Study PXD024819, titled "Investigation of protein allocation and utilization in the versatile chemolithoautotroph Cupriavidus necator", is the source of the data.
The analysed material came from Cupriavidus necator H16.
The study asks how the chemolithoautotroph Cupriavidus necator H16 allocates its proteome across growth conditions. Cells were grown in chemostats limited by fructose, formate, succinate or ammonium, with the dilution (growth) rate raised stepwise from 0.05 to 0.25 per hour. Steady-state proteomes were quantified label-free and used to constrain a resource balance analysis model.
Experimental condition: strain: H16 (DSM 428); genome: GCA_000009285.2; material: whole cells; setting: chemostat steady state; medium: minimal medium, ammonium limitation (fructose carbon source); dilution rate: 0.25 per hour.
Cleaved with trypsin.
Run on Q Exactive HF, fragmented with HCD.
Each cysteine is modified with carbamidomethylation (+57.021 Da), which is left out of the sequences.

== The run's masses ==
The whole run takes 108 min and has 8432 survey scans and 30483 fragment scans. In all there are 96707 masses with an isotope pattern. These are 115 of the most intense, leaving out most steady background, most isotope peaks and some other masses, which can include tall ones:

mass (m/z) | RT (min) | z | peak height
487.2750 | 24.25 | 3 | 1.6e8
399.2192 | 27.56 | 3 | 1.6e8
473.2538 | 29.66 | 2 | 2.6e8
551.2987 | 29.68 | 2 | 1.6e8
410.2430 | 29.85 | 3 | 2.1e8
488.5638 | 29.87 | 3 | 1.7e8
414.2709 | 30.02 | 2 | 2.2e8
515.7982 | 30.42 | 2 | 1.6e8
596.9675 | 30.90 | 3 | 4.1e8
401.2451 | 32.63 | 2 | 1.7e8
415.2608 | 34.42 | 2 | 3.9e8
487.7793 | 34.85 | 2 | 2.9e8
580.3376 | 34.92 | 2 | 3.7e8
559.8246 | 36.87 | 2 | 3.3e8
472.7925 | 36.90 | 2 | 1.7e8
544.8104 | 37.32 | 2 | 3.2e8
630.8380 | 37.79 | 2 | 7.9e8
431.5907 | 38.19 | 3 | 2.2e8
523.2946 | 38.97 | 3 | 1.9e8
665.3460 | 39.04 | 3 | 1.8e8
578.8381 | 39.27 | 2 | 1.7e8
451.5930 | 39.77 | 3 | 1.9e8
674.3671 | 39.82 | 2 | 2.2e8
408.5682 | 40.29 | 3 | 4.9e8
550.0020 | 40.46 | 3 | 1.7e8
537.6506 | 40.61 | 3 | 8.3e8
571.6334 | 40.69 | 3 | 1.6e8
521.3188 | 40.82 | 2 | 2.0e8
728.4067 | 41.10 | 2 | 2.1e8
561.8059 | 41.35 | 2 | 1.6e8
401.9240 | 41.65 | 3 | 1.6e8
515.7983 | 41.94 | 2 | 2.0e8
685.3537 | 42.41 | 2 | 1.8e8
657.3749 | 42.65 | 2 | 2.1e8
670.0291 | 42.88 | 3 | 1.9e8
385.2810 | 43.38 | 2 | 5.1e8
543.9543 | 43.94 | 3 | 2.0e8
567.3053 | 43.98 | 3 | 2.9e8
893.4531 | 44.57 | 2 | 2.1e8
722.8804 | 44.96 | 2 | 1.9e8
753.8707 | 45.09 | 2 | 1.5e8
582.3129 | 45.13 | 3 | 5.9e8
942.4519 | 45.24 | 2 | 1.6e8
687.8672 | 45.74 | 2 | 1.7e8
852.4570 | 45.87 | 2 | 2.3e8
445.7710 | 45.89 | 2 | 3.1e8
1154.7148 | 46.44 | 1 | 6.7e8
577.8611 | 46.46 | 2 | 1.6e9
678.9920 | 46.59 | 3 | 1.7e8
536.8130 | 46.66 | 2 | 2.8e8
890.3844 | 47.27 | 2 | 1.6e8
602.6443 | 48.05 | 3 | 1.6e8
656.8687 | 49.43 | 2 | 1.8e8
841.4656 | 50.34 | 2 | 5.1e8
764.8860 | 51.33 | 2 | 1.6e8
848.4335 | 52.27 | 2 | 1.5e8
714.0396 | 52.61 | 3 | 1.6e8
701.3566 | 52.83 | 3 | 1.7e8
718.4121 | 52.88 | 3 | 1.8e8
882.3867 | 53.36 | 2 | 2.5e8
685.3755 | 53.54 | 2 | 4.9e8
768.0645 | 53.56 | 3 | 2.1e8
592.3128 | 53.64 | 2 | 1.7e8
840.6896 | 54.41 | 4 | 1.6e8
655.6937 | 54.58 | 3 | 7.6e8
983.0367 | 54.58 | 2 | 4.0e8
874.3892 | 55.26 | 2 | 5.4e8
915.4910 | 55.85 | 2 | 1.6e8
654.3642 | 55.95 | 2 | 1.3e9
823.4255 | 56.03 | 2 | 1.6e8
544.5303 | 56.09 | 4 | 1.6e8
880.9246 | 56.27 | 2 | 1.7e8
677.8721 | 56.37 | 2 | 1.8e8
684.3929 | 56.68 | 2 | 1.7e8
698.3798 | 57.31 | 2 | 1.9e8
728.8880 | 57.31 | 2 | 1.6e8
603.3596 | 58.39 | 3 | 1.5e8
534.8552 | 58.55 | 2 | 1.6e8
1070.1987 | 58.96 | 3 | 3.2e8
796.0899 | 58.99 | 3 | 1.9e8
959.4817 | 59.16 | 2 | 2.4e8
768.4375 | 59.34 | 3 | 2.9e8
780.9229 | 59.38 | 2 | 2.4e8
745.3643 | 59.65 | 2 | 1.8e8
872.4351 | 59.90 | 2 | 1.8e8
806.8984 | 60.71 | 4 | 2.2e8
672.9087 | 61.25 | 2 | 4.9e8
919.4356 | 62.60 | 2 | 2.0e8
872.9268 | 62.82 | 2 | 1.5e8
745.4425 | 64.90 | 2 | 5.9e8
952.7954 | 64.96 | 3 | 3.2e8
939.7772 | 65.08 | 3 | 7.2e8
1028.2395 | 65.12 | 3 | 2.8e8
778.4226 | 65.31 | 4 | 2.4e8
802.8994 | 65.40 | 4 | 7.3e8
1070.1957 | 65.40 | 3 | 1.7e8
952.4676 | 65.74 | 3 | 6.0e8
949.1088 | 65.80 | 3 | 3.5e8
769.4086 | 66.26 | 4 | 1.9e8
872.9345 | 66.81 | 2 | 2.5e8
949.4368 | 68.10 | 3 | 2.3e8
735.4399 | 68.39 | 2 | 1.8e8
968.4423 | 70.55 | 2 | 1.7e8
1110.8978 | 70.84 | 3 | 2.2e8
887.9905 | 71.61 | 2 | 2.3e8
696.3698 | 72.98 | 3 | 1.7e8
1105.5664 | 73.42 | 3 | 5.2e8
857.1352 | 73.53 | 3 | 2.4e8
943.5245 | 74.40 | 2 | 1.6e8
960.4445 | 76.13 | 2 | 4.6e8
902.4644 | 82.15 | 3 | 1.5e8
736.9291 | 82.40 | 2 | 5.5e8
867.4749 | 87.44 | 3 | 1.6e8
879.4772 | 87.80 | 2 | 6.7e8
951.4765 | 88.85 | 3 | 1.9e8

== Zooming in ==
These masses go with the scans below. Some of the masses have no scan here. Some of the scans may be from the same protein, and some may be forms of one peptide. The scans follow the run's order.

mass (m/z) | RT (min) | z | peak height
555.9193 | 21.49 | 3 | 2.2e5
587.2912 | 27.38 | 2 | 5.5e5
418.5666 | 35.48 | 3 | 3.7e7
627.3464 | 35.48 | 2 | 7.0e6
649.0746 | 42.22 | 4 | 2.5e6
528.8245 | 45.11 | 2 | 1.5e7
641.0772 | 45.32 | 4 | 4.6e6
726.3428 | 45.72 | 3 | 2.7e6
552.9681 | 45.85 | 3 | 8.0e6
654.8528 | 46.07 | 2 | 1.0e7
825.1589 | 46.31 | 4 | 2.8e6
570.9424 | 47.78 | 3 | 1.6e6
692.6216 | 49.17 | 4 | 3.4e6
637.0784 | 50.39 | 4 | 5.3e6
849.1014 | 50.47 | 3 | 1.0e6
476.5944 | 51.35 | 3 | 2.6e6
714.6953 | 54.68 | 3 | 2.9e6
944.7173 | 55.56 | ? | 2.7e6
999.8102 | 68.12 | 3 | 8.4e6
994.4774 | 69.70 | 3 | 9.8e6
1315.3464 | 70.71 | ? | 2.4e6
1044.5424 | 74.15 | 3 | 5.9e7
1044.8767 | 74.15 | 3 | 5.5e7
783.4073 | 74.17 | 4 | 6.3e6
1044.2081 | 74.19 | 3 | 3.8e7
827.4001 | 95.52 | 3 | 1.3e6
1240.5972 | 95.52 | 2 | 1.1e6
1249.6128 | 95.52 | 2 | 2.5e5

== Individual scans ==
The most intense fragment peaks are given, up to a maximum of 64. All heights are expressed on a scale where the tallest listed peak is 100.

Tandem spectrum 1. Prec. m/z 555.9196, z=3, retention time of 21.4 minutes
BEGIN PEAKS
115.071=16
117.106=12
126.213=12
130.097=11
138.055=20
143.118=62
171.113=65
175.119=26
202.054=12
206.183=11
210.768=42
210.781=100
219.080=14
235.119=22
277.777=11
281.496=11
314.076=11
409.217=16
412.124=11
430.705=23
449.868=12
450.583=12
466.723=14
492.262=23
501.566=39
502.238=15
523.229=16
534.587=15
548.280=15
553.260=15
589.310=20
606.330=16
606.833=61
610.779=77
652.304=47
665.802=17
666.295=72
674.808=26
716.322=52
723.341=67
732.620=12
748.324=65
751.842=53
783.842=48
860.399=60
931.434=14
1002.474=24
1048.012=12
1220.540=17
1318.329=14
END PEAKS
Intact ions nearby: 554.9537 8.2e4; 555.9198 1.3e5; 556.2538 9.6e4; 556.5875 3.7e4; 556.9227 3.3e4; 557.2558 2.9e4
Fragment ions: 143.118: a2, 171.113: b2, 175.119: y1, 219.080: int(AM(ox)), 409.217: y3, 430.705: y7^2, 534.587: p-CH4SO^3, 610.779: y10^2, 652.304: y5, 665.802: y11-H2O^2, 666.295: y11-NH3^2, 674.808: y11^2, 716.322: y12-CH4SO^2, 723.341: y6, 748.324: y12^2, 751.842: y13-CH4SO^2, 783.842: y13^2, 860.399: y7, 931.434: y8, 1002.474: y9, 1220.540: y10
Assignment: VAM(ox)QW(diox)AAHANEAYR
How sure: 0.90
Protein: Co-chaperone protein HscB homolog (hscB, Q0KCG8)

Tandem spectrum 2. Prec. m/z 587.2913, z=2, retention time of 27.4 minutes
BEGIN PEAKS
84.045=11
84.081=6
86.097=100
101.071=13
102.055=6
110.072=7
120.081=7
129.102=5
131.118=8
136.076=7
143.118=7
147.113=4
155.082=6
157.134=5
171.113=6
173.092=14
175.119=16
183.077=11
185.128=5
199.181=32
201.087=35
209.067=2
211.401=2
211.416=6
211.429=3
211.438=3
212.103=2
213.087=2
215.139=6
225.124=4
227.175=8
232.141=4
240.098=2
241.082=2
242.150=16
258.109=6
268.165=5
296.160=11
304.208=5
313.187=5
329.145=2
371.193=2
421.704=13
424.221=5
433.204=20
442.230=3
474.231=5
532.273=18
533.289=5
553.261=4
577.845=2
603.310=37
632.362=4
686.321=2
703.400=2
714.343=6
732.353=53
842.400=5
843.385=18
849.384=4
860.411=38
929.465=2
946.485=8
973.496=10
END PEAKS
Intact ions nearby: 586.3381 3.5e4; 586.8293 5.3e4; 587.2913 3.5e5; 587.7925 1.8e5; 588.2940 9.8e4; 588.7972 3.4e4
Fragment ions: 84.045: imm E-H2O, 86.097: imm L/I, 101.071: imm Q, 102.055: a1, 143.118: int(AV-CO), 157.134: int(AL-CO), 171.113: int(AV), 173.092: a2, 175.119: y1, 183.077: b2-H2O, 185.128: int(AL), 201.087: b2, 240.098: int(QE-H2O), 242.150: int(LQ), 258.109: int(QE), 296.160: b3-H2O, 313.187: int(ALQ), 329.145: int(QEA), 371.193: int(LQE), 421.704: y7-H2O^2, 424.221: b4-H2O, 433.204: y3, 442.230: b4, 532.273: y4, 553.261: b5-H2O, 603.310: y5, 714.343: y6-H2O, 732.353: y6, 842.400: y7-H2O, 843.385: y7-NH3, 860.411: y7, 973.496: y8
Assignment: EALQEAVEER
How sure: 0.99
Protein: Co-chaperone protein HscB homolog (hscB, Q0KCG8)

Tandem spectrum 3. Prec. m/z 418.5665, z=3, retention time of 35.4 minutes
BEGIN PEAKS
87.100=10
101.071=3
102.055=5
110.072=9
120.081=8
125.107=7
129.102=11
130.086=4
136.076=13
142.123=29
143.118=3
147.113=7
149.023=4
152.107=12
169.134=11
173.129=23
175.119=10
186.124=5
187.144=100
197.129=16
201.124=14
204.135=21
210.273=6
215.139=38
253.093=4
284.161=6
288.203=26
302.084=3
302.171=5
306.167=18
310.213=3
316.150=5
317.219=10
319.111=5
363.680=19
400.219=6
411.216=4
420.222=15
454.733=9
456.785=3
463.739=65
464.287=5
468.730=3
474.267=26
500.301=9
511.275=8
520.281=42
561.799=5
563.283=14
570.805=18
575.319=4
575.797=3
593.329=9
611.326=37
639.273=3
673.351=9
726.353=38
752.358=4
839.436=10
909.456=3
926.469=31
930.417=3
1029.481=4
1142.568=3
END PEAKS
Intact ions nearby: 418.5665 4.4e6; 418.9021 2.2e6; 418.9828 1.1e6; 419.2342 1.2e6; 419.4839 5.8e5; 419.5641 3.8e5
Fragment ions: 102.055: imm E, 110.072: imm H, 173.129: int(LS-CO), 175.119: y1, 187.144: a2, 197.129: b2-H2O, 201.124: int(LS), 215.139: b2, 253.093: int(DH), 284.161: int(TLS-H2O), 288.203: y2, 302.171: int(TLS), 306.167: y5^2, 310.213: b3-H2O, 316.150: int(SID), 363.680: y6^2, 400.219: y3-NH3, 411.216: y7-H2O^2, 420.222: y7^2, 454.733: y8-H2O^2, 463.739: y8^2, 474.267: y4, 511.275: y9-H2O^2, 520.281: y9^2, 561.799: y10-H2O^2, 570.805: y10^2, 611.326: y5, 726.353: y6, 839.436: y7, 926.469: y8
Assignment: LTLSIDHGELR
How sure: 0.99
Protein: ABC-type transporter, ATPase component: HAAT family (urtD, Q0KCQ2)

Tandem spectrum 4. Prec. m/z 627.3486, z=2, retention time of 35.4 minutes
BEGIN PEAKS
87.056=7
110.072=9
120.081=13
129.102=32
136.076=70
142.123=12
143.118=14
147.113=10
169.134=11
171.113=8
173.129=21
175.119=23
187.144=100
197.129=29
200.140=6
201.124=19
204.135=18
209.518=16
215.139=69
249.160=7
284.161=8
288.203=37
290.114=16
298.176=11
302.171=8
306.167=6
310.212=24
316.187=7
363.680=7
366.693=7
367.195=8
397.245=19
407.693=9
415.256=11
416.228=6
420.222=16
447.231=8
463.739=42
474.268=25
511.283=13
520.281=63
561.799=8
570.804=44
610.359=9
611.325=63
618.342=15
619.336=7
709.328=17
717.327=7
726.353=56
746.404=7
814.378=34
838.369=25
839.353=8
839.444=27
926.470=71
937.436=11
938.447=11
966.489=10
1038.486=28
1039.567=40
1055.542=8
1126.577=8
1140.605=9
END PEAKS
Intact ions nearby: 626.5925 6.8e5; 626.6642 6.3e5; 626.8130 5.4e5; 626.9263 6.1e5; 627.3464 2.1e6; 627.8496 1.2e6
Same neutral mass as scan 3, at another charge and at about the same time. Shared peaks include scan 3's y6, y6^2, y7, y7^2, y8, y8^2, y9^2 and y10^2.
Fragment ions: 110.072: imm H, 173.129: int(LS-CO), 175.119: y1, 187.144: a2, 197.129: b2-H2O, 201.124: int(LS), 215.139: b2, 284.161: int(TLS-H2O), 288.203: y2, 302.171: int(TLS), 306.167: y5^2, 310.212: b3-H2O, 363.680: y6^2, 397.245: b4-H2O, 415.256: b4, 420.222: y7^2, 463.739: y8^2, 474.268: y4, 520.281: y9^2, 561.799: y10-H2O^2, 570.804: y10^2, 611.325: y5, 618.342: p-H2O^2, 709.328: y6-NH3, 726.353: y6, 839.444: y7, 926.470: y8, 966.489: b9, 1140.605: y10
Assignment: LTLSIDHGELR
How sure: 0.99
Protein: ABC-type transporter, ATPase component: HAAT family (urtD, Q0KCQ2)

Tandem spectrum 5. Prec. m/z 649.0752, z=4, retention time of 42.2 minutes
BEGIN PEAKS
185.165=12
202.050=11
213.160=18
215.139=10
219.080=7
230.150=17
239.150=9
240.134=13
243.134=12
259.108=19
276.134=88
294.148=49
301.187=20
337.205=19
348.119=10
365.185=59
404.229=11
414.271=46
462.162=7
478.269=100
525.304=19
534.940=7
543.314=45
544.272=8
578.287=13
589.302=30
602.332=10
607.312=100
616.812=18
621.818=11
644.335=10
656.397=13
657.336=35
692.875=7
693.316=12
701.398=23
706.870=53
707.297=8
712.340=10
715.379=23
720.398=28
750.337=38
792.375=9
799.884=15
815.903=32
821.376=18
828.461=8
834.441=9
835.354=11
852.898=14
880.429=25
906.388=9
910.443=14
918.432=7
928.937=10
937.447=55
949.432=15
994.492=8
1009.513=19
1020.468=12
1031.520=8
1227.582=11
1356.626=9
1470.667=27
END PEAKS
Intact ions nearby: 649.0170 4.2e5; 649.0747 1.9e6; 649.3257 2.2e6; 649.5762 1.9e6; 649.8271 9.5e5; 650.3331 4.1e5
Fragment ions: 215.139: int(LE-CO), 219.080: int(AM(ox)), 230.150: y2-CH4SO, 243.134: int(LE), 259.108: b2-NH3, 276.134: b2, 294.148: y2, 301.187: y3-CH4SO, 348.119: int(W(diox)E), 365.185: y3, 404.229: b3, 414.271: y4-CH4SO, 462.162: int(W(diox)EN), 478.269: y4, 543.314: y5-CH4SO, 544.272: b13^3, 589.302: y5-H2O, 602.332: b5, 607.312: y5, 621.818: b10^2, 656.397: y6-CH4SO, 657.336: b11^2, 701.398: b6, 706.870: b12^2, 720.398: y6, 799.884: y13-H2O^2, 815.903: b13^2, 834.441: y7, 880.429: b14^2, 928.937: b15-NH3^2, 937.447: b15^2
Assignment: FQKPTVFEQHAVW(diox)ENLELAM(ox)K
How sure: 0.90
Protein: ABC-type transporter, ATPase component: HAAT family (urtD, Q0KCQ2)

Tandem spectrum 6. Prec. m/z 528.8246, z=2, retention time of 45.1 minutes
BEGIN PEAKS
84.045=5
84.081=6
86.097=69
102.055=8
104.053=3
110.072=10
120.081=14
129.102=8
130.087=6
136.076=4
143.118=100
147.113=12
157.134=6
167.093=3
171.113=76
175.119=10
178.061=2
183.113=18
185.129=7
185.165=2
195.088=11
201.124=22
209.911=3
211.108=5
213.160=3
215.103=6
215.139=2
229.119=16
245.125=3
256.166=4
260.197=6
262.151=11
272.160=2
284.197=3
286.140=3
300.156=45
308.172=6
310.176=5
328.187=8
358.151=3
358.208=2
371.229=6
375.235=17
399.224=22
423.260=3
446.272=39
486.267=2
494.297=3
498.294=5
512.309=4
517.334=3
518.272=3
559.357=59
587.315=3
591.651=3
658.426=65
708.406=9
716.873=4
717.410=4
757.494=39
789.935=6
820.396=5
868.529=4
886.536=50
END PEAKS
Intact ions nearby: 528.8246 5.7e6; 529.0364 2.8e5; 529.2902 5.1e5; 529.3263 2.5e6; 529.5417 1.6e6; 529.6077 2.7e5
Fragment ions: 84.045: imm E-H2O, 86.097: imm L/I, 102.055: imm E, 143.118: a2, 157.134: int(LA-CO), 171.113: b2, 175.119: y1, 183.113: int(LS-H2O), 185.129: int(LA), 185.165: int(VL-CO), 201.124: int(LS), 211.108: int(VE-H2O), 213.160: int(VL), 229.119: int(VE), 245.125: y2-NH3, 262.151: y2, 272.160: a3, 284.197: int(VLA), 300.156: b3, 310.176: int(VEV-H2O), 328.187: int(VEV), 358.208: y3-NH3, 371.229: a4, 375.235: y3, 399.224: b4, 446.272: y4, 498.294: b5, 559.357: y5, 658.426: y6, 757.494: y7, 868.529: y8-H2O, 886.536: y8
Assignment: AVEVVLALSR
How sure: 0.99
Protein: Histidine phosphatase family protein (pgam2, Q0KEC8)

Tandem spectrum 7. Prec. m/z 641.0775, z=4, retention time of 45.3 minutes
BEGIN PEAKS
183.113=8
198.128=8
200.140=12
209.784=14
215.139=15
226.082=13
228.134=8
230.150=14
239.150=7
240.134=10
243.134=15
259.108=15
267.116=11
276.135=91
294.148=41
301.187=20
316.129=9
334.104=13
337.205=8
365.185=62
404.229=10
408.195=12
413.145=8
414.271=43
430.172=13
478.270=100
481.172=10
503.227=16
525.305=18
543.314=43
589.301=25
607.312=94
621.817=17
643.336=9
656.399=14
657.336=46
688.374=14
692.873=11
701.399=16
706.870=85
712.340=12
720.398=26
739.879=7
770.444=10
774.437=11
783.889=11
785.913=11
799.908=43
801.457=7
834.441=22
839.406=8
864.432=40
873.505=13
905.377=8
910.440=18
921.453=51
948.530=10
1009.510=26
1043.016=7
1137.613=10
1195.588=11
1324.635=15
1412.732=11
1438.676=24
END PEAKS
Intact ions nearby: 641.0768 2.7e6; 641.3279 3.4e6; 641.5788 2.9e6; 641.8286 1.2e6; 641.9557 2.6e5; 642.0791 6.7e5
Against scan 5, this peptide measures about 31.99 Da lighter. Recurring here: scan 5's b11^2, b12^2, y2, y3, y4, y5, y6 and y7. Shifted by that mass, divided by the ion's charge: that scan's b13^2 to 799.908, b14^2 to 864.432, b15^2 to 921.453.
Fragment ions: 200.140: int(NL-CO), 215.139: int(LE-CO), 228.134: int(NL), 230.150: y2-CH4SO, 243.134: int(LE), 259.108: b2-NH3, 276.135: b2, 294.148: y2, 301.187: y3-CH4SO, 316.129: int(WE), 365.185: y3, 404.229: b3, 414.271: y4-CH4SO, 430.172: int(WEN), 478.270: y4, 543.314: y5-CH4SO, 589.301: y5-H2O, 607.312: y5, 621.817: b10^2, 656.399: y6-CH4SO, 657.336: b11^2, 701.399: b6, 706.870: b12^2, 720.398: y6, 770.444: y7-CH4SO, 783.889: y13-H2O^2, 799.908: b13^2, 834.441: y7, 864.432: b14^2, 921.453: b15^2, 1412.732: b12
Assignment: FQKPTVFEQHAVWENLELAM(ox)K
How sure: 0.99
Protein: ABC-type transporter, ATPase component: HAAT family (urtD, Q0KCQ2)

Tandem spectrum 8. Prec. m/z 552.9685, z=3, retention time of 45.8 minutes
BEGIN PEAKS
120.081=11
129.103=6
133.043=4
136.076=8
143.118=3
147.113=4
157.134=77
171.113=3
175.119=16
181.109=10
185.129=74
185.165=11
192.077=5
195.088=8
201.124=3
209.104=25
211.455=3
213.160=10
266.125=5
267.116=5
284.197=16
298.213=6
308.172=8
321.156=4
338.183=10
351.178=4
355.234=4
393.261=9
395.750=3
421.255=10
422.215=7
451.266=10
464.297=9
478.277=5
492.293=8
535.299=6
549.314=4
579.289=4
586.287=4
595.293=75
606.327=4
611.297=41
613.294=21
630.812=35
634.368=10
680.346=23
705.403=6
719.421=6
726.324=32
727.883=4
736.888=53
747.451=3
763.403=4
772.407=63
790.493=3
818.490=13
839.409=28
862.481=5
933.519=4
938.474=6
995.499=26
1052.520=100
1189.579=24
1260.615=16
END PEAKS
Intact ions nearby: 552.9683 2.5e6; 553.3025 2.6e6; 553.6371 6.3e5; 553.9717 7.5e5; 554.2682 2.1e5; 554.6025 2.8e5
Fragment ions: 133.043: imm C(cam), 136.076: imm Y, 143.118: int(VA-CO), 157.134: a2, 171.113: int(VA), 175.119: y1, 181.109: int(AH-CO), 185.129: b2, 185.165: int(LV-CO), 195.088: int(HG), 209.104: int(AH), 213.160: int(LV), 266.125: int(AHG), 284.197: int(ALV), 298.213: b3, 308.172: int(VAH), 321.156: y2-NH3, 338.183: y2, 351.178: int(HGGV), 355.234: int(ALVA), 421.255: int(LVAH), 451.266: y3, 586.287: y10-H2O^2, 595.293: y10^2, 611.297: y4, 630.812: y11^2, 680.346: y12^2, 719.421: b8, 726.324: y5, 727.883: y13-H2O^2, 736.888: y13^2, 763.403: y14-H2O^2, 772.407: y14^2, 790.493: a9, 818.490: b9, 839.409: y6, 938.474: y7, 995.499: y8, 1052.520: y9, 1189.579: y10, 1260.615: y11
Assignment: IALVAHGGVLDCLYR
How sure: 0.99
Protein: Histidine phosphatase family protein (pgam2, Q0KEC8)

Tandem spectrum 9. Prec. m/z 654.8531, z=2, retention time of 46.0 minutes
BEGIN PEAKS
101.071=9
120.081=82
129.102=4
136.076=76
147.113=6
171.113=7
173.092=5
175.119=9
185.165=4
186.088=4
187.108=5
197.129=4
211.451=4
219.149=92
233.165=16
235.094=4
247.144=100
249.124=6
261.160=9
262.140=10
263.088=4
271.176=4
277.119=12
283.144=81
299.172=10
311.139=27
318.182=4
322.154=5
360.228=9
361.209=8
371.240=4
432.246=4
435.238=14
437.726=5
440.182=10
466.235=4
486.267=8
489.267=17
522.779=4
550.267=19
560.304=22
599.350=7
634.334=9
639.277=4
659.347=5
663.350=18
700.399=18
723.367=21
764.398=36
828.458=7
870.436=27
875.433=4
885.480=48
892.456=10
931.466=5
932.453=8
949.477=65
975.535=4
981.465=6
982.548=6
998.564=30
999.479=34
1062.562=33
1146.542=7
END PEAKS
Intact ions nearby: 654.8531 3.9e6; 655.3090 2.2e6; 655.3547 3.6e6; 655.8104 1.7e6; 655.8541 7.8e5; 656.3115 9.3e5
Fragment ions: 101.071: imm Q, 120.081: imm F, 171.113: int(LG), 175.119: y1, 186.088: int(GQ), 219.149: a2, 233.165: int(FL-CO), 247.144: b2, 261.160: int(FL), 299.172: int(LGQ), 318.182: int(FLG), 322.154: y2, 360.228: b3, 371.240: y3-CH4SO, 435.238: y3, 437.726: y7-H2O^2, 466.235: y8-H2O^2, 486.267: y4-CH4SO, 522.779: y9-H2O^2, 550.267: y4, 599.350: y5-CH4SO, 663.350: y5, 700.399: y6-CH4SO, 764.398: y6, 828.458: y7-CH4SO, 875.433: y7-NH3, 885.480: y8-CH4SO, 892.456: y7, 931.466: y8-H2O, 932.453: y8-NH3, 949.477: y8, 998.564: y9-CH4SO, 1062.562: y9
Assignment: VFLGQTIDLM(ox)R
How sure: 0.99
Protein: ABC-type transporter, ATPase component: HAAT family (urtD, Q0KCQ2)

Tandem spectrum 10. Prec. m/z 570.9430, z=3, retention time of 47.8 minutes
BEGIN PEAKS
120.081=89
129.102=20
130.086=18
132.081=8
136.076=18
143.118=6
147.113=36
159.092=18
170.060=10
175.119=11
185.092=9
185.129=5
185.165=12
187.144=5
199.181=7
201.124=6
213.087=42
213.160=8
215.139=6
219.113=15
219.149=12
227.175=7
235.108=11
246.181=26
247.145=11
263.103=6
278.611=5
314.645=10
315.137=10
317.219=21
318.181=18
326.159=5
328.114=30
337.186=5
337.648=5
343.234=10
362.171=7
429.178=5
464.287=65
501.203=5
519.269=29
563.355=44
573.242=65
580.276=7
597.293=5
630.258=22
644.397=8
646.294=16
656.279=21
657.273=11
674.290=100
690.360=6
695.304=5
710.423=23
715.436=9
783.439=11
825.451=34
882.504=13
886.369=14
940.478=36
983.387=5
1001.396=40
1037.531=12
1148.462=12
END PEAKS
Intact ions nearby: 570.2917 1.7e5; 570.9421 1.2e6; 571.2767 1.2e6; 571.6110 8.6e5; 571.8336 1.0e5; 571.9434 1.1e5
Fragment ions: 120.081: imm F, 129.102: y1-H2O, 130.086: y1-NH3, 147.113: y1, 159.092: imm W, 185.092: int(PD-CO), 213.087: int(PD), 219.113: int(FA), 219.149: int(FV-CO), 235.108: int(DF-CO), 246.181: y2, 247.145: int(FV), 263.103: int(DF), 278.611: b4-NH3^2, 317.219: y3, 318.181: int(VFA), 326.159: b2-NH3, 328.114: int(PDD), 337.648: b5^2, 362.171: int(DFV), 464.287: y4, 501.203: b8^2, 519.269: y9^2, 563.355: y5, 573.242: b4, 646.294: a5, 656.279: b5-H2O, 674.290: b5, 710.423: y6, 825.451: y7, 886.369: b7, 940.478: y8, 983.387: b8-H2O, 1001.396: b8, 1037.531: y9, 1148.462: b9
Assignment: WRDDTPDDFVFAVK
How sure: 0.99
Protein: DUF72 domain-containing protein (H16_A0058, Q0KFL1)

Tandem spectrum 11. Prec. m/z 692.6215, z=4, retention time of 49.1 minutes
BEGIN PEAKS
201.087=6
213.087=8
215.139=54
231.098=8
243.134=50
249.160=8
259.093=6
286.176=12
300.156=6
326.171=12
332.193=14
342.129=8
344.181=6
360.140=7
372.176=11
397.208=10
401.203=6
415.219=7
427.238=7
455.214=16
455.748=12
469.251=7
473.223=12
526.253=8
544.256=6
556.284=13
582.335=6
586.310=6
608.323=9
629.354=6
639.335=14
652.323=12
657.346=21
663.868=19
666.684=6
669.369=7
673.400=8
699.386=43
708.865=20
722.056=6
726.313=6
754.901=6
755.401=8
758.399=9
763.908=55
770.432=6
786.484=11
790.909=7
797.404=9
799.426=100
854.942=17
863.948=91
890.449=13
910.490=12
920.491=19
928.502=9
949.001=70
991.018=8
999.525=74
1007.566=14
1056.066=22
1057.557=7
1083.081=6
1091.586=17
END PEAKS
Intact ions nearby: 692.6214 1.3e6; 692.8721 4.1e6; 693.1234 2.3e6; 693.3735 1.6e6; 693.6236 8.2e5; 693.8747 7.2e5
Fragment ions: 201.087: int(EA), 213.087: int(ET-H2O), 215.139: a2, 231.098: int(ET), 243.134: b2, 259.093: int(EE), 286.176: int(TLA), 300.156: int(GLE), 332.193: y3, 342.129: int(EET-H2O), 344.181: a3, 360.140: int(EET), 372.176: b3, 401.203: int(TGLE), 415.219: int(ETLA), 455.214: b4-H2O, 469.251: y4, 473.223: b4, 556.284: y5, 582.335: y11^2, 586.310: b5, 629.354: a6, 639.335: b6-H2O, 657.346: b6, 663.868: y12^2, 666.684: y19^3, 669.369: y6, 699.386: y13^2, 754.901: y14-H2O^2, 755.401: y14-NH3^2, 763.908: y14^2, 770.432: b7, 790.909: y15-NH3^2, 799.426: y15^2, 854.942: y16-H2O^2, 863.948: y16^2, 910.490: b9-H2O, 920.491: y17^2, 928.502: b9, 949.001: y18^2, 991.018: y19-NH3^2, 999.525: y19^2, 1007.566: y10, 1056.066: y20^2, 1083.081: y21-NH3^2, 1091.586: y21^2
Assignment: IEETLALTGLEAEAYRPAGLLSHGQK
How sure: 0.99
Protein: ABC-type transporter, ATPase component: HAAT family (urtD, Q0KCQ2)

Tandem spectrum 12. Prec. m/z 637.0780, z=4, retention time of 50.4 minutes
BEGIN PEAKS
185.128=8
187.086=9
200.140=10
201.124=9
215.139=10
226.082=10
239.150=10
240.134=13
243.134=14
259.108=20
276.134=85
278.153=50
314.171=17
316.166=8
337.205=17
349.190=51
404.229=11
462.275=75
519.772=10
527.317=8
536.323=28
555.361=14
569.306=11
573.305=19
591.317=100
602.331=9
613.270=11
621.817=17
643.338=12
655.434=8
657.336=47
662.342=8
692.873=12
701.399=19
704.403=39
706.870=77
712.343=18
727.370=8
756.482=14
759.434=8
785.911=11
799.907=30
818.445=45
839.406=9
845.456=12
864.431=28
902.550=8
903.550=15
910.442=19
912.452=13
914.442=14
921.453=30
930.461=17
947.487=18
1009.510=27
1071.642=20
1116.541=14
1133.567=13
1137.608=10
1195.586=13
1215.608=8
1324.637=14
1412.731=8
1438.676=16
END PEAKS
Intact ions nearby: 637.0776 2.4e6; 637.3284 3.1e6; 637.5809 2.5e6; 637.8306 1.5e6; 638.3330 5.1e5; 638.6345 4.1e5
Relative to scan 7, the neutral mass is about 16.00 Da lighter. The peaks in common include scan 7's b6, b10^2, b11^2, b12, b12^2, b13^2, b14^2 and b15^2. Shifted by that mass: scan 7's y2 to 278.153, y3 to 349.190, y4 to 462.275, y5 to 591.317, y6 to 704.403.
Fragment ions: 185.128: int(LA), 201.124: int(TV), 215.139: int(LE-CO), 243.134: int(LE), 259.108: b2-NH3, 276.134: b2, 278.153: y2, 314.171: int(ELA), 349.190: y3, 404.229: b3, 462.275: y4, 573.305: y5-H2O, 591.317: y5, 602.331: b5, 621.817: b10^2, 643.338: y11-H2O^2, 657.336: b11^2, 701.399: b6, 704.403: y6, 706.870: b12^2, 799.907: b13^2, 818.445: y7, 864.431: b14^2, 912.452: b15-H2O^2, 914.442: y15-NH3^2, 921.453: b15^2, 930.461: y8-NH3, 947.487: y8, 1116.541: y9-NH3, 1133.567: y9, 1215.608: y10-NH3, 1412.731: b12
Assignment: FQKPTVFEQHAVWENLELAMK
How sure: 0.99
Protein: ABC-type transporter, ATPase component: HAAT family (urtD, Q0KCQ2)

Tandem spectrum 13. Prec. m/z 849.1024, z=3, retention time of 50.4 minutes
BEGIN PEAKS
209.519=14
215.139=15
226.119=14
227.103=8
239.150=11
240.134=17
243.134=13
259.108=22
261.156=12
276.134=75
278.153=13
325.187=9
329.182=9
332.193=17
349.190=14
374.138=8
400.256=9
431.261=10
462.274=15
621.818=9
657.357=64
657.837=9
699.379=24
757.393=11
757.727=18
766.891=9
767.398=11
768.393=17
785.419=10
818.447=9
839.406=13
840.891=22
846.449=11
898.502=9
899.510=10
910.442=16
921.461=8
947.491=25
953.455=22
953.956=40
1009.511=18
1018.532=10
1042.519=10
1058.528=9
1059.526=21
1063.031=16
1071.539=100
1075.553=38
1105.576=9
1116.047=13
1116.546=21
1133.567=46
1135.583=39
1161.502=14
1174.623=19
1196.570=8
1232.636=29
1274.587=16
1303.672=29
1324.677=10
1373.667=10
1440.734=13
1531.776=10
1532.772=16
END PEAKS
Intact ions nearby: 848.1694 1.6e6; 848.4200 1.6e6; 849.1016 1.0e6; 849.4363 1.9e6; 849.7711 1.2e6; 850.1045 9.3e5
The same neutral mass as scan 12, in a different charge state and at about the same time. Shared peaks include scan 12's b10^2, b15^2, y2, y3, y4, y7, y8 and y9.
Fragment ions: 259.108: b2-NH3, 276.134: b2, 278.153: y2, 349.190: y3, 462.274: y4, 621.818: b10^2, 757.393: y19^3, 757.727: y19^3 iso1, 818.447: y7, 921.461: b15^2, 947.491: y8, 1042.519: b17^2, 1063.031: y18-NH3^2, 1071.539: y18^2, 1105.576: b9, 1116.546: y9-NH3, 1133.567: y9, 1135.583: y19^2, 1232.636: y10, 1303.672: y11, 1440.734: y12
Assignment: FQKPTVFEQHAVWENLELAMK
How sure: 0.99
Protein: ABC-type transporter, ATPase component: HAAT family (urtD, Q0KCQ2)
Probably co-isolated: IEADFRFPYLAHAPM(ox)EPLNCTLQPEVAGGK [z=4] - 243.134: b2, 261.156: y3, 332.193: y4, 431.261: y5, 657.357: y7, 785.419: y8, 898.502: y9, 1531.776: b13

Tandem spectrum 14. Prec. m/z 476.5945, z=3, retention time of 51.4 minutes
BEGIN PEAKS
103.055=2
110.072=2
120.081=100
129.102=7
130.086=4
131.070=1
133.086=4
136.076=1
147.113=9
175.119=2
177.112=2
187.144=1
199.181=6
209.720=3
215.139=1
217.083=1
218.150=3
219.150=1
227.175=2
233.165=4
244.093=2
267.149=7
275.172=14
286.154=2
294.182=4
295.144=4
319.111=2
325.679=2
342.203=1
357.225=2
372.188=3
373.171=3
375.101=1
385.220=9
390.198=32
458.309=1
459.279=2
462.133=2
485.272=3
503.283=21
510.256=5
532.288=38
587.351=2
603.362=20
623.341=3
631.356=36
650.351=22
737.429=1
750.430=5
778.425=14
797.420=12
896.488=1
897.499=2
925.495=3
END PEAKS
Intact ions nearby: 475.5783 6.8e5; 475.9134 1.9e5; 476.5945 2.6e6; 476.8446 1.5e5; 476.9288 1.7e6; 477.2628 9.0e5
Fragment ions: 120.081: imm F, 129.102: y1-H2O, 130.086: y1-NH3, 147.113: y1, 218.150: y2, 244.093: int(N(deam)GA), 267.149: int(FF-CO), 275.172: y3, 286.154: b2, 295.144: int(FF), 325.679: y6^2, 357.225: a3, 372.188: y4-H2O, 373.171: y4-NH3, 385.220: b3, 390.198: y4, 503.283: y5, 532.288: b4, 603.362: a5, 631.356: b5, 650.351: y6, 750.430: a6, 778.425: b6, 797.420: y7, 896.488: y8, 897.499: a7, 925.495: b7
Assignment: REVFVFFIN(deam)GAK
How sure: 0.99
Protein: DUF72 domain-containing protein (H16_A0058, Q0KFL1)

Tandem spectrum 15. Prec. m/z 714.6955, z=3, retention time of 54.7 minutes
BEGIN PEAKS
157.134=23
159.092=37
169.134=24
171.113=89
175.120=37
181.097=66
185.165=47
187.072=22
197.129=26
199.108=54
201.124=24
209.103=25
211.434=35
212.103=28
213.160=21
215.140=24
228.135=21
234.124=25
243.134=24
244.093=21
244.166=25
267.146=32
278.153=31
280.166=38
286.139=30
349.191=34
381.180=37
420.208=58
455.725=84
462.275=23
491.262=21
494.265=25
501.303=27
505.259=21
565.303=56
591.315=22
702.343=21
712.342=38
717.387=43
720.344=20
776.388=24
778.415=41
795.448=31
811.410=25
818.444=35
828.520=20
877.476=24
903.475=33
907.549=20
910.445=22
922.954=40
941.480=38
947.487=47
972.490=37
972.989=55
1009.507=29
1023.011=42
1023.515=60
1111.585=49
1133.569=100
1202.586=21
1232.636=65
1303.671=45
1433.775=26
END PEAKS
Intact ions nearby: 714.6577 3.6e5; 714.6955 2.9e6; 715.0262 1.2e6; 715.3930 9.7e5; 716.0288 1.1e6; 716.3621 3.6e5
Against scan 12, the neutral mass is about 403.22 Da lighter. Shared peaks include scan 12's y2, y3, y4, y5, y7, y8 and y9. Moved by the same mass, divided by the ion's charge: that scan's b5 to 199.108 (b2 here), b10^2 to 420.208 (b7^2 here), b11^2 to 455.725 (b8^2 here), b12 to 1009.507 (b9 here), b12^2 to 505.259 (b9^2 here).
Fragment ions: 159.092: imm W, 171.113: a2, 181.097: b2-H2O, 199.108: b2, 201.124: int(TV), 209.103: int(HA), 215.140: int(LE-CO), 228.135: int(NL), 243.134: int(LE), 244.093: int(EN), 278.153: y2, 280.166: b3-H2O, 349.191: y3, 420.208: b7^2, 455.725: b8^2, 462.275: y4, 505.259: b9^2, 591.315: y5, 702.343: b6, 776.388: b13^2, 818.444: y7, 910.445: b8, 922.954: y15^2, 947.487: y8, 972.490: y16^2, 972.989: y16^2 iso1, 1009.507: b9, 1023.011: y17^2, 1023.515: y17^2 iso1, 1133.569: y9, 1232.636: y10, 1303.671: y11
Assignment: PTVFEQHAVWENLELAMK
How sure: 0.99
Protein: ABC-type transporter, ATPase component: HAAT family (urtD, Q0KCQ2)

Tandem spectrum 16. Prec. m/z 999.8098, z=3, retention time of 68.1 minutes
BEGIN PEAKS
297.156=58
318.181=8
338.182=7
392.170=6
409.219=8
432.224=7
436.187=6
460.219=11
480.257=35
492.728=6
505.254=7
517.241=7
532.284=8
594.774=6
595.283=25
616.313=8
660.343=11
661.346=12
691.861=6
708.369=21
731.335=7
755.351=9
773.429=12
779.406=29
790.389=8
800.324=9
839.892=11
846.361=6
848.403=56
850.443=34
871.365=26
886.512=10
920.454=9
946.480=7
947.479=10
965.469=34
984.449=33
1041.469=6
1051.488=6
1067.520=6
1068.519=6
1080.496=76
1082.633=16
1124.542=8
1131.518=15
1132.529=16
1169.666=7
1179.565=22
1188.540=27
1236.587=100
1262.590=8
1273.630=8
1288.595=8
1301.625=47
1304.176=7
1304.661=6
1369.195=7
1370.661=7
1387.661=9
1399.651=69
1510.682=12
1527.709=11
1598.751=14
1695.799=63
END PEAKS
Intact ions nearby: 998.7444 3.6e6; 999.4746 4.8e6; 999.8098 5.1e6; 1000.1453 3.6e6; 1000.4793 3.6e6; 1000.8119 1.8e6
Fragment ions: 297.156: int(PAQ), 318.181: int(LFG), 338.182: y2, 409.219: y3, 436.187: b7^2, 460.219: int(PAQY), 480.257: y4, 492.728: b8^2, 517.241: int(PAQYG), 594.774: b10^2, 595.283: y5, 616.313: int(PAQYGV), 708.369: y6, 755.351: y14-H2O^2, 779.406: y7, 790.389: b14-H2O^2, 800.324: b6, 839.892: y16-NH3^2, 848.403: y16^2, 850.443: y8, 871.365: b7, 920.454: b8-CH4SO, 965.469: y9, 984.449: b8, 1067.520: b9-CH4SO, 1068.519: b9-CH4SO iso1, 1080.496: y10, 1124.542: b10-CH4SO, 1131.518: b9, 1132.529: b9 iso1, 1179.565: y11, 1188.540: b10, 1236.587: y12, 1273.630: a11, 1301.625: b11, 1399.651: y13, 1510.682: y14-NH3, 1527.709: y14, 1598.751: y15, 1695.799: y16
Assignment: M(ox)KDDFFALFGLPAQYGVDDAALDAAYR at M+1
How sure: 0.99
Protein: Co-chaperone protein HscB homolog (hscB, Q0KCG8)

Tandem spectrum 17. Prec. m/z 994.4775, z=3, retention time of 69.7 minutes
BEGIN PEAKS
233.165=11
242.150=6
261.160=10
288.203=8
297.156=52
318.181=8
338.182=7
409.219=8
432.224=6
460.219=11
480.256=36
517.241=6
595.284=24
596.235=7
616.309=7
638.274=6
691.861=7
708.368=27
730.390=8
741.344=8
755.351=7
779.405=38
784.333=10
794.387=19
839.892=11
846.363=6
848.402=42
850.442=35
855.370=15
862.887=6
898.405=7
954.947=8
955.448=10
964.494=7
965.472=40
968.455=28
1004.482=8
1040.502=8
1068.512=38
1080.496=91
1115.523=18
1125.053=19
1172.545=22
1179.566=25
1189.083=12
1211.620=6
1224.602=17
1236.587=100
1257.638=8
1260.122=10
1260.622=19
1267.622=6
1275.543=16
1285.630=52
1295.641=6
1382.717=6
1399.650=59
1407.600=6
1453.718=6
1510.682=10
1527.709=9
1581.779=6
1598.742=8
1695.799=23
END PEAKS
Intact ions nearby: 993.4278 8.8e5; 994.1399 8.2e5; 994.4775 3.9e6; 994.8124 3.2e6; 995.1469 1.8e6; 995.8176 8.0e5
Fragment ions: 233.165: int(LF-CO), 261.160: int(LF), 297.156: int(PAQ), 318.181: int(LFG), 338.182: y2, 409.219: y3, 460.219: int(PAQY), 480.256: y4, 517.241: int(PAQYG), 595.284: y5, 616.309: int(PAQYGV), 708.368: y6, 755.351: y14-H2O^2, 779.405: y7, 784.333: b6, 839.892: y16-NH3^2, 848.402: y16^2, 850.442: y8, 855.370: b7, 965.472: y9, 968.455: b8, 1080.496: y10, 1115.523: b9, 1172.545: b10, 1179.566: y11, 1236.587: y12, 1257.638: a11, 1267.622: b11-H2O, 1285.630: b11, 1399.650: y13, 1453.718: b13, 1510.682: y14-NH3, 1527.709: y14, 1581.779: b14, 1598.742: y15, 1695.799: y16
Assignment: MKDDFFALFGLPAQYGVDDAALDAAYR at M+1
How sure: 0.99
Protein: Co-chaperone protein HscB homolog (hscB, Q0KCG8)

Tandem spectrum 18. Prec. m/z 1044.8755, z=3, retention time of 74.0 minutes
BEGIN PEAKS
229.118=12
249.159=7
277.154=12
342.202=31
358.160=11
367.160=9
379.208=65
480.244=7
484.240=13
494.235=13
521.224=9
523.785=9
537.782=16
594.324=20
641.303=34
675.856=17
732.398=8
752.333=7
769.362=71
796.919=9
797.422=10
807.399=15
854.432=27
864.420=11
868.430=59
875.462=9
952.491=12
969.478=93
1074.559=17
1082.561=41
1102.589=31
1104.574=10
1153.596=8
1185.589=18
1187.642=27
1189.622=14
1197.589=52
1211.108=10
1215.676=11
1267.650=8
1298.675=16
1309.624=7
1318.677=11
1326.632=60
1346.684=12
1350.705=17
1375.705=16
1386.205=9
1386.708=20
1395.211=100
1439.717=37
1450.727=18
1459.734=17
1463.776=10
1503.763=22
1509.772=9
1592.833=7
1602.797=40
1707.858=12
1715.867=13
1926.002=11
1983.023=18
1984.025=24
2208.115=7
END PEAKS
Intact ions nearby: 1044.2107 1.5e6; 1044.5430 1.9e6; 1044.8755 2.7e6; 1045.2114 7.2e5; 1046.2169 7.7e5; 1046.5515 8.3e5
Fragment ions: 229.118: int(VE), 249.159: int(LY-CO), 277.154: int(LY), 342.202: b3, 358.160: int(LED), 379.208: y3, 484.240: int(PGTID), 494.235: y4, 521.224: int(YLED), 641.303: y5, 752.333: y6-NH3, 769.362: y6, 868.430: y7, 969.478: y8, 1082.561: y9, 1153.596: y20^2, 1197.589: y10, 1211.108: y21^2, 1267.650: y22^2, 1326.632: y11, 1346.684: y24^2, 1386.205: y25-H2O^2, 1386.708: y25-NH3^2, 1395.211: y25^2, 1439.717: y12, 1450.727: y26-H2O^2, 1459.734: y26^2, 1715.867: y14, 1926.002: y16, 1983.023: y17, 1984.025: y17 iso1
Assignment: IVEPGTIDVSHGPILYLEDLTVQFDGFR at M+2
How sure: 0.99
Protein: ABC-type transporter, ATPase component: HAAT family (urtD, Q0KCQ2)

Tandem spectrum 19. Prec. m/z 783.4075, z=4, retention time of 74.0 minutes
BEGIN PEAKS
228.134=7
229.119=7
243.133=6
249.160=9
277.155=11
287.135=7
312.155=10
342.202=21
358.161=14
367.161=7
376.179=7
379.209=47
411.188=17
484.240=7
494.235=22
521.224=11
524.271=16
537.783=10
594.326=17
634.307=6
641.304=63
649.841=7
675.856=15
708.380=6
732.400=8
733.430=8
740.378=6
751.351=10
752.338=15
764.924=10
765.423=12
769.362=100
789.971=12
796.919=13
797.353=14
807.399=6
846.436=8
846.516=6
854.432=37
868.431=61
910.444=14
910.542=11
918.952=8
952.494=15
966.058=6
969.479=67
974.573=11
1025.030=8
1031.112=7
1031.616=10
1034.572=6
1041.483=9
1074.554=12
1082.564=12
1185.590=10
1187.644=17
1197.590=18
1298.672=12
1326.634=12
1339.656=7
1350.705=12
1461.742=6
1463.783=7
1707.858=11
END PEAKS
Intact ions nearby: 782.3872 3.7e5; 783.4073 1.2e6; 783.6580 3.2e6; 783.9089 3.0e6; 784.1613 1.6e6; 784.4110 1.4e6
Fragment ions: 228.134: int(VQ), 229.119: int(VE), 243.133: int(LE), 249.160: int(LY-CO), 277.155: int(LY), 342.202: b3, 358.161: int(LED), 376.179: y6-H2O^2, 379.209: y3, 484.240: int(PGTID), 494.235: y4, 521.224: int(YLED), 641.304: y5, 708.380: b14^2, 751.351: y6-H2O, 752.338: y6-NH3, 764.924: b15^2, 765.423: b15^2 iso1, 769.362: y6, 868.431: y7, 969.479: y8, 1025.030: b19^2, 1082.564: y9, 1197.590: y10, 1326.634: y11
Assignment: IVEPGTIDVSHGPILYLEDLTVQFDGFR
How sure: 0.90
Protein: ABC-type transporter, ATPase component: HAAT family (urtD, Q0KCQ2)

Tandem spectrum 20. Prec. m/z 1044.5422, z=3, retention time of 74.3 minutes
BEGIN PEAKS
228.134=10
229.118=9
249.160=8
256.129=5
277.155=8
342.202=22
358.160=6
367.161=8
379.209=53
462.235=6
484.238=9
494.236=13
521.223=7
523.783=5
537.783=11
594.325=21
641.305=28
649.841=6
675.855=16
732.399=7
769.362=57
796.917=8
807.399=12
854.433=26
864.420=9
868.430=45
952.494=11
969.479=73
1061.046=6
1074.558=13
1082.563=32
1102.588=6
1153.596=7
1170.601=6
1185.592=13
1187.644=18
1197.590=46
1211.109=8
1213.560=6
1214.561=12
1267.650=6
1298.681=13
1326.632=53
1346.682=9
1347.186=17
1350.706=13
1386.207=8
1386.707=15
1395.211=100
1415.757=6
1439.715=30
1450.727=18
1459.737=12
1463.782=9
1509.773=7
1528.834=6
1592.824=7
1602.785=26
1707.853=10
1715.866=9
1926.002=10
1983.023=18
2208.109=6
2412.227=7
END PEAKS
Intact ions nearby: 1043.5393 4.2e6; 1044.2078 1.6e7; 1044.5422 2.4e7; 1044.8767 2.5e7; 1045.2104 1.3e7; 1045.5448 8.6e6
Fragment ions: 228.134: int(VQ), 229.118: int(VE), 249.160: int(LY-CO), 256.129: int(PGT), 277.155: int(LY), 342.202: b3, 358.160: int(LED), 379.209: y3, 484.238: int(PGTID), 494.236: y4, 521.223: int(YLED), 641.305: y5, 769.362: y6, 868.430: y7, 969.479: y8, 1082.563: y9, 1153.596: y20^2, 1197.590: y10, 1211.109: y21^2, 1267.650: y22^2, 1326.632: y11, 1346.682: y24^2, 1347.186: y24^2 iso1, 1386.207: y25-H2O^2, 1386.707: y25-NH3^2, 1395.211: y25^2, 1415.757: b14, 1439.715: y12, 1450.727: y26-H2O^2, 1459.737: y26^2, 1528.834: b15, 1602.785: y13, 1715.866: y14, 1926.002: y16, 1983.023: y17
Assignment: IVEPGTIDVSHGPILYLEDLTVQFDGFR at M+1
How sure: 0.99
Protein: ABC-type transporter, ATPase component: HAAT family (urtD, Q0KCQ2)

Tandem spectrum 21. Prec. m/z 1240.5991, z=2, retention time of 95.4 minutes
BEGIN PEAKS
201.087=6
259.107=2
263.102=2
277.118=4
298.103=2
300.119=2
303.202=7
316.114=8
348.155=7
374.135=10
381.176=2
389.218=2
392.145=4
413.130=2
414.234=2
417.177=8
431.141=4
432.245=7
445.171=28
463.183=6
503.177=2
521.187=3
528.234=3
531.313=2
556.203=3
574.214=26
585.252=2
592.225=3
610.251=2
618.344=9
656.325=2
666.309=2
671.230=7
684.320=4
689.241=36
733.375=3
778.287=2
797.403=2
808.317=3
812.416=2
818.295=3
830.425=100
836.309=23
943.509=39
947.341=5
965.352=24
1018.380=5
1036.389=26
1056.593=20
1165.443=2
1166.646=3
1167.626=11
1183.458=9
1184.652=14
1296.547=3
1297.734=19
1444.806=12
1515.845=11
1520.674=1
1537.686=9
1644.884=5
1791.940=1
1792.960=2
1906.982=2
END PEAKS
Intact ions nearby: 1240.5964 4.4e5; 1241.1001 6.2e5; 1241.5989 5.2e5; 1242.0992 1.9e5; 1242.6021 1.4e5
Fragment ions: 201.087: int(AE), 259.107: b2, 263.102: int(FD), 277.118: int(FE), 298.103: int(DAE-H2O), 300.119: int(PDS), 303.202: y3, 316.114: int(DAE), 348.155: int(FEA), 374.135: b3, 389.218: int(FLQ), 392.145: int(EDF), 414.234: y4-H2O, 417.177: a4, 431.141: int(DAED), 432.245: y4, 445.171: b4, 463.183: int(FDAE), 521.187: int(EDFE), 531.313: y5, 556.203: b5-H2O, 574.214: b5, 585.252: int(PDSVEG), 618.344: y6, 671.230: b6-H2O, 689.241: b6, 733.375: y7, 808.317: a7, 812.416: y8-H2O, 818.295: b7-H2O, 830.425: y8, 836.309: b7, 943.509: y9, 947.341: b8-H2O, 965.352: b8, 1018.380: b9-H2O, 1036.389: b9, 1056.593: y10, 1165.443: b10-H2O, 1166.646: y11-H2O, 1167.626: y11-NH3, 1183.458: b10, 1184.652: y11, 1296.547: b11, 1297.734: y12, 1444.806: y13, 1515.845: y14, 1537.686: b13, 1644.884: y15, 1791.940: y16, 1906.982: y17
Assignment: (pyro)-QFDAEDFEAFLQLLPDSVEGVK
How sure: 0.99
Protein: DUF72 domain-containing protein (H16_A0058, Q0KFL1)

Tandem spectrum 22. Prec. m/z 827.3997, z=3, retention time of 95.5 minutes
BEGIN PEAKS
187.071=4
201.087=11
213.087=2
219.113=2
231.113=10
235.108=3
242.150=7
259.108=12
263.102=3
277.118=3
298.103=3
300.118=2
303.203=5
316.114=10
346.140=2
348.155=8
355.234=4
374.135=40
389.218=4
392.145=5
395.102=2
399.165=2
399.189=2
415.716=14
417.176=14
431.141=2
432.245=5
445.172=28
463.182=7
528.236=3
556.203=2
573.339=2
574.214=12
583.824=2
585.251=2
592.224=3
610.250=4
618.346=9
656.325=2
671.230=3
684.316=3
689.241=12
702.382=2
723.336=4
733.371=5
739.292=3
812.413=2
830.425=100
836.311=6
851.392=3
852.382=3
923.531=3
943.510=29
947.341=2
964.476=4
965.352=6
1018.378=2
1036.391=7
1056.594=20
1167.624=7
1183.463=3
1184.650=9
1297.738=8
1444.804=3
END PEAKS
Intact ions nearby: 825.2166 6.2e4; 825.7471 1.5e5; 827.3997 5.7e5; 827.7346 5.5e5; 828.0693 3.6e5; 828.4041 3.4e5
The same neutral mass as scan 21, in a different charge state and at about the same time. The peaks in common include that scan's y6, y7, y8, y9, y10, y11, y12 and y13.
Fragment ions: 187.071: int(DA), 201.087: int(AE), 213.087: int(PD), 219.113: int(AF), 231.113: a2, 235.108: int(FD-CO), 242.150: int(LQ), 259.108: b2, 263.102: int(FD), 277.118: int(FE), 298.103: int(DAE-H2O), 300.118: int(PDS), 303.203: y3, 316.114: int(DAE), 346.140: a3, 348.155: int(FEA), 355.234: int(LQL), 374.135: b3, 389.218: int(FLQ), 392.145: int(EDF), 399.189: int(PDSV), 415.716: y8^2, 417.176: a4, 431.141: int(DAED), 432.245: y4, 445.172: b4, 463.182: int(FDAE), 556.203: b5-H2O, 574.214: b5, 583.824: y11-H2O^2, 585.251: int(PDSVEG), 618.346: y6, 671.230: b6-H2O, 689.241: b6, 733.371: y7, 812.413: y8-H2O, 830.425: y8, 836.311: b7, 943.510: y9, 947.341: b8-H2O, 965.352: b8, 1018.378: b9-H2O, 1036.391: b9, 1056.594: y10, 1167.624: y11-NH3, 1183.463: b10, 1184.650: y11, 1297.738: y12, 1444.804: y13
Assignment: (pyro)-QFDAEDFEAFLQLLPDSVEGVK
How sure: 0.99
Protein: DUF72 domain-containing protein (H16_A0058, Q0KFL1)

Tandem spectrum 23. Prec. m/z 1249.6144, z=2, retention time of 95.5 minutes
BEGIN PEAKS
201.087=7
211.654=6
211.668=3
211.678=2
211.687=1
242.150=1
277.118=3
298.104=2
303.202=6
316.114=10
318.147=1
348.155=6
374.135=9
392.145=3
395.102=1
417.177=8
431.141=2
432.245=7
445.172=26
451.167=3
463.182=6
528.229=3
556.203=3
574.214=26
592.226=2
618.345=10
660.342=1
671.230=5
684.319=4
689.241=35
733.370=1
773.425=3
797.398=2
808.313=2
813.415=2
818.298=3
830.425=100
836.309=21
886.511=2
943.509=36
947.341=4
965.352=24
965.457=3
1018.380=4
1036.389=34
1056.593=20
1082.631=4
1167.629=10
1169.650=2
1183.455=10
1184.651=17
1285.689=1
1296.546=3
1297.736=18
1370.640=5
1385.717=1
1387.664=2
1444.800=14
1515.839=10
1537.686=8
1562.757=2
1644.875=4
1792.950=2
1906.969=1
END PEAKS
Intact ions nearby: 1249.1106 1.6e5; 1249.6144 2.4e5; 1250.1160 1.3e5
Against scan 21, the neutral mass is about 18.03 Da heavier. The peaks in common include that scan's y9, y10, y11, y12, y13, y14, y15 and y17.
Fragment ions: 201.087: int(AE), 242.150: int(LQ), 277.118: b2, 298.104: int(DAE-H2O), 303.202: y3, 316.114: int(DAE), 348.155: int(FEA), 374.135: b3-H2O, 392.145: b3, 431.141: int(DAED), 432.245: y4, 445.172: b4-H2O, 463.182: b4, 528.229: int(PDSVE), 574.214: b5-H2O, 592.226: b5, 618.345: y6, 689.241: b6-H2O, 733.370: y7, 830.425: y8, 836.309: b7-H2O, 943.509: y9, 965.352: b8-H2O, 1036.389: b9-H2O, 1056.593: y10, 1167.629: y11-NH3, 1183.455: b10-H2O, 1184.651: y11, 1296.546: b11-H2O, 1297.736: y12, 1444.800: y13, 1515.839: y14, 1537.686: b13-H2O, 1644.875: y15, 1906.969: y17
Assignment: Q(deam)FDAEDFEAFLQLLPDSVEGVK
How sure: 0.90
Protein: DUF72 domain-containing protein (H16_A0058, Q0KFL1)

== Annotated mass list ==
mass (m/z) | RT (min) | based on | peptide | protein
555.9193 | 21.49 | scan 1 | VAM(ox)QW(diox)AAHANEAYR | hscB
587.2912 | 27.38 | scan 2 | EALQEAVEER | hscB
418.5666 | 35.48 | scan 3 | LTLSIDHGELR | urtD
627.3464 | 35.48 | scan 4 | LTLSIDHGELR | urtD
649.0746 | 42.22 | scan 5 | FQKPTVFEQHAVW(diox)ENLELAM(ox)K | urtD
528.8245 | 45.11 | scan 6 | AVEVVLALSR | pgam2
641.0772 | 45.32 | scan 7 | FQKPTVFEQHAVWENLELAM(ox)K | urtD
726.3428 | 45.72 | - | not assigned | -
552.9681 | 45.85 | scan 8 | IALVAHGGVLDCLYR | pgam2
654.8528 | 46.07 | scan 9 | VFLGQTIDLM(ox)R | urtD
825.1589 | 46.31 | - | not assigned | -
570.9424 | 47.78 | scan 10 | WRDDTPDDFVFAVK | DUF72 domain-containing protein (Q0KFL1)
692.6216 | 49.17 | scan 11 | IEETLALTGLEAEAYRPAGLLSHGQK | urtD
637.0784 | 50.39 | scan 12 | FQKPTVFEQHAVWENLELAMK | urtD
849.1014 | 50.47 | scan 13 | FQKPTVFEQHAVWENLELAMK | urtD
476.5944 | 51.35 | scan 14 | REVFVFFIN(deam)GAK | DUF72 domain-containing protein (Q0KFL1)
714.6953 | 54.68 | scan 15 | PTVFEQHAVWENLELAMK | urtD
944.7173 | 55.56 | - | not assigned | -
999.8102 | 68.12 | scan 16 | M(ox)KDDFFALFGLPAQYGVDDAALDAAYR at M+1 | hscB
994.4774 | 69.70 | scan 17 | MKDDFFALFGLPAQYGVDDAALDAAYR at M+1 | hscB
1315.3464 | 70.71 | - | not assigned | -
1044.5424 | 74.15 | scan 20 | IVEPGTIDVSHGPILYLEDLTVQFDGFR at M+1 | urtD
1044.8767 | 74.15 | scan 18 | IVEPGTIDVSHGPILYLEDLTVQFDGFR at M+2 | urtD
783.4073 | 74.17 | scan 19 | IVEPGTIDVSHGPILYLEDLTVQFDGFR | urtD
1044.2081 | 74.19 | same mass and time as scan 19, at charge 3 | IVEPGTIDVSHGPILYLEDLTVQFDGFR | urtD
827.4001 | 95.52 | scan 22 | (pyro)-QFDAEDFEAFLQLLPDSVEGVK | DUF72 domain-containing protein (Q0KFL1)
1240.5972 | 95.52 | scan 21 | (pyro)-QFDAEDFEAFLQLLPDSVEGVK | DUF72 domain-containing protein (Q0KFL1)
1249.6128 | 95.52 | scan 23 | Q(deam)FDAEDFEAFLQLLPDSVEGVK | DUF72 domain-containing protein (Q0KFL1)

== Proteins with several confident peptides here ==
- Scans 1, 2, 16 and 17: 3 peptides of Co-chaperone protein HscB homolog (hscB, Q0KCG8). These scans cover residues 1-27, 48-61 and 102-111 of its 172 residues.
- Scans 3, 4, 5, 7, 9, 11, 12, 13, 15, 18, 19 and 20: 6 peptides of ABC-type transporter, ATPase component: HAAT family (urtD, Q0KCQ2). These scans cover residues 21-48, 53-63, 95-105, 120-140 and 161-186 of its 282 residues.
- Scans 6 and 8: 2 peptides of Histidine phosphatase family protein (pgam2, Q0KEC8). These scans cover residues 140-149 and 156-170 of its 224 residues.
- Scans 10, 14, 21, 22 and 23: 3 peptides of DUF72 domain-containing protein (H16_A0058, Q0KFL1). These scans cover residues 90-103, 148-169 and 268-279 of its 301 residues.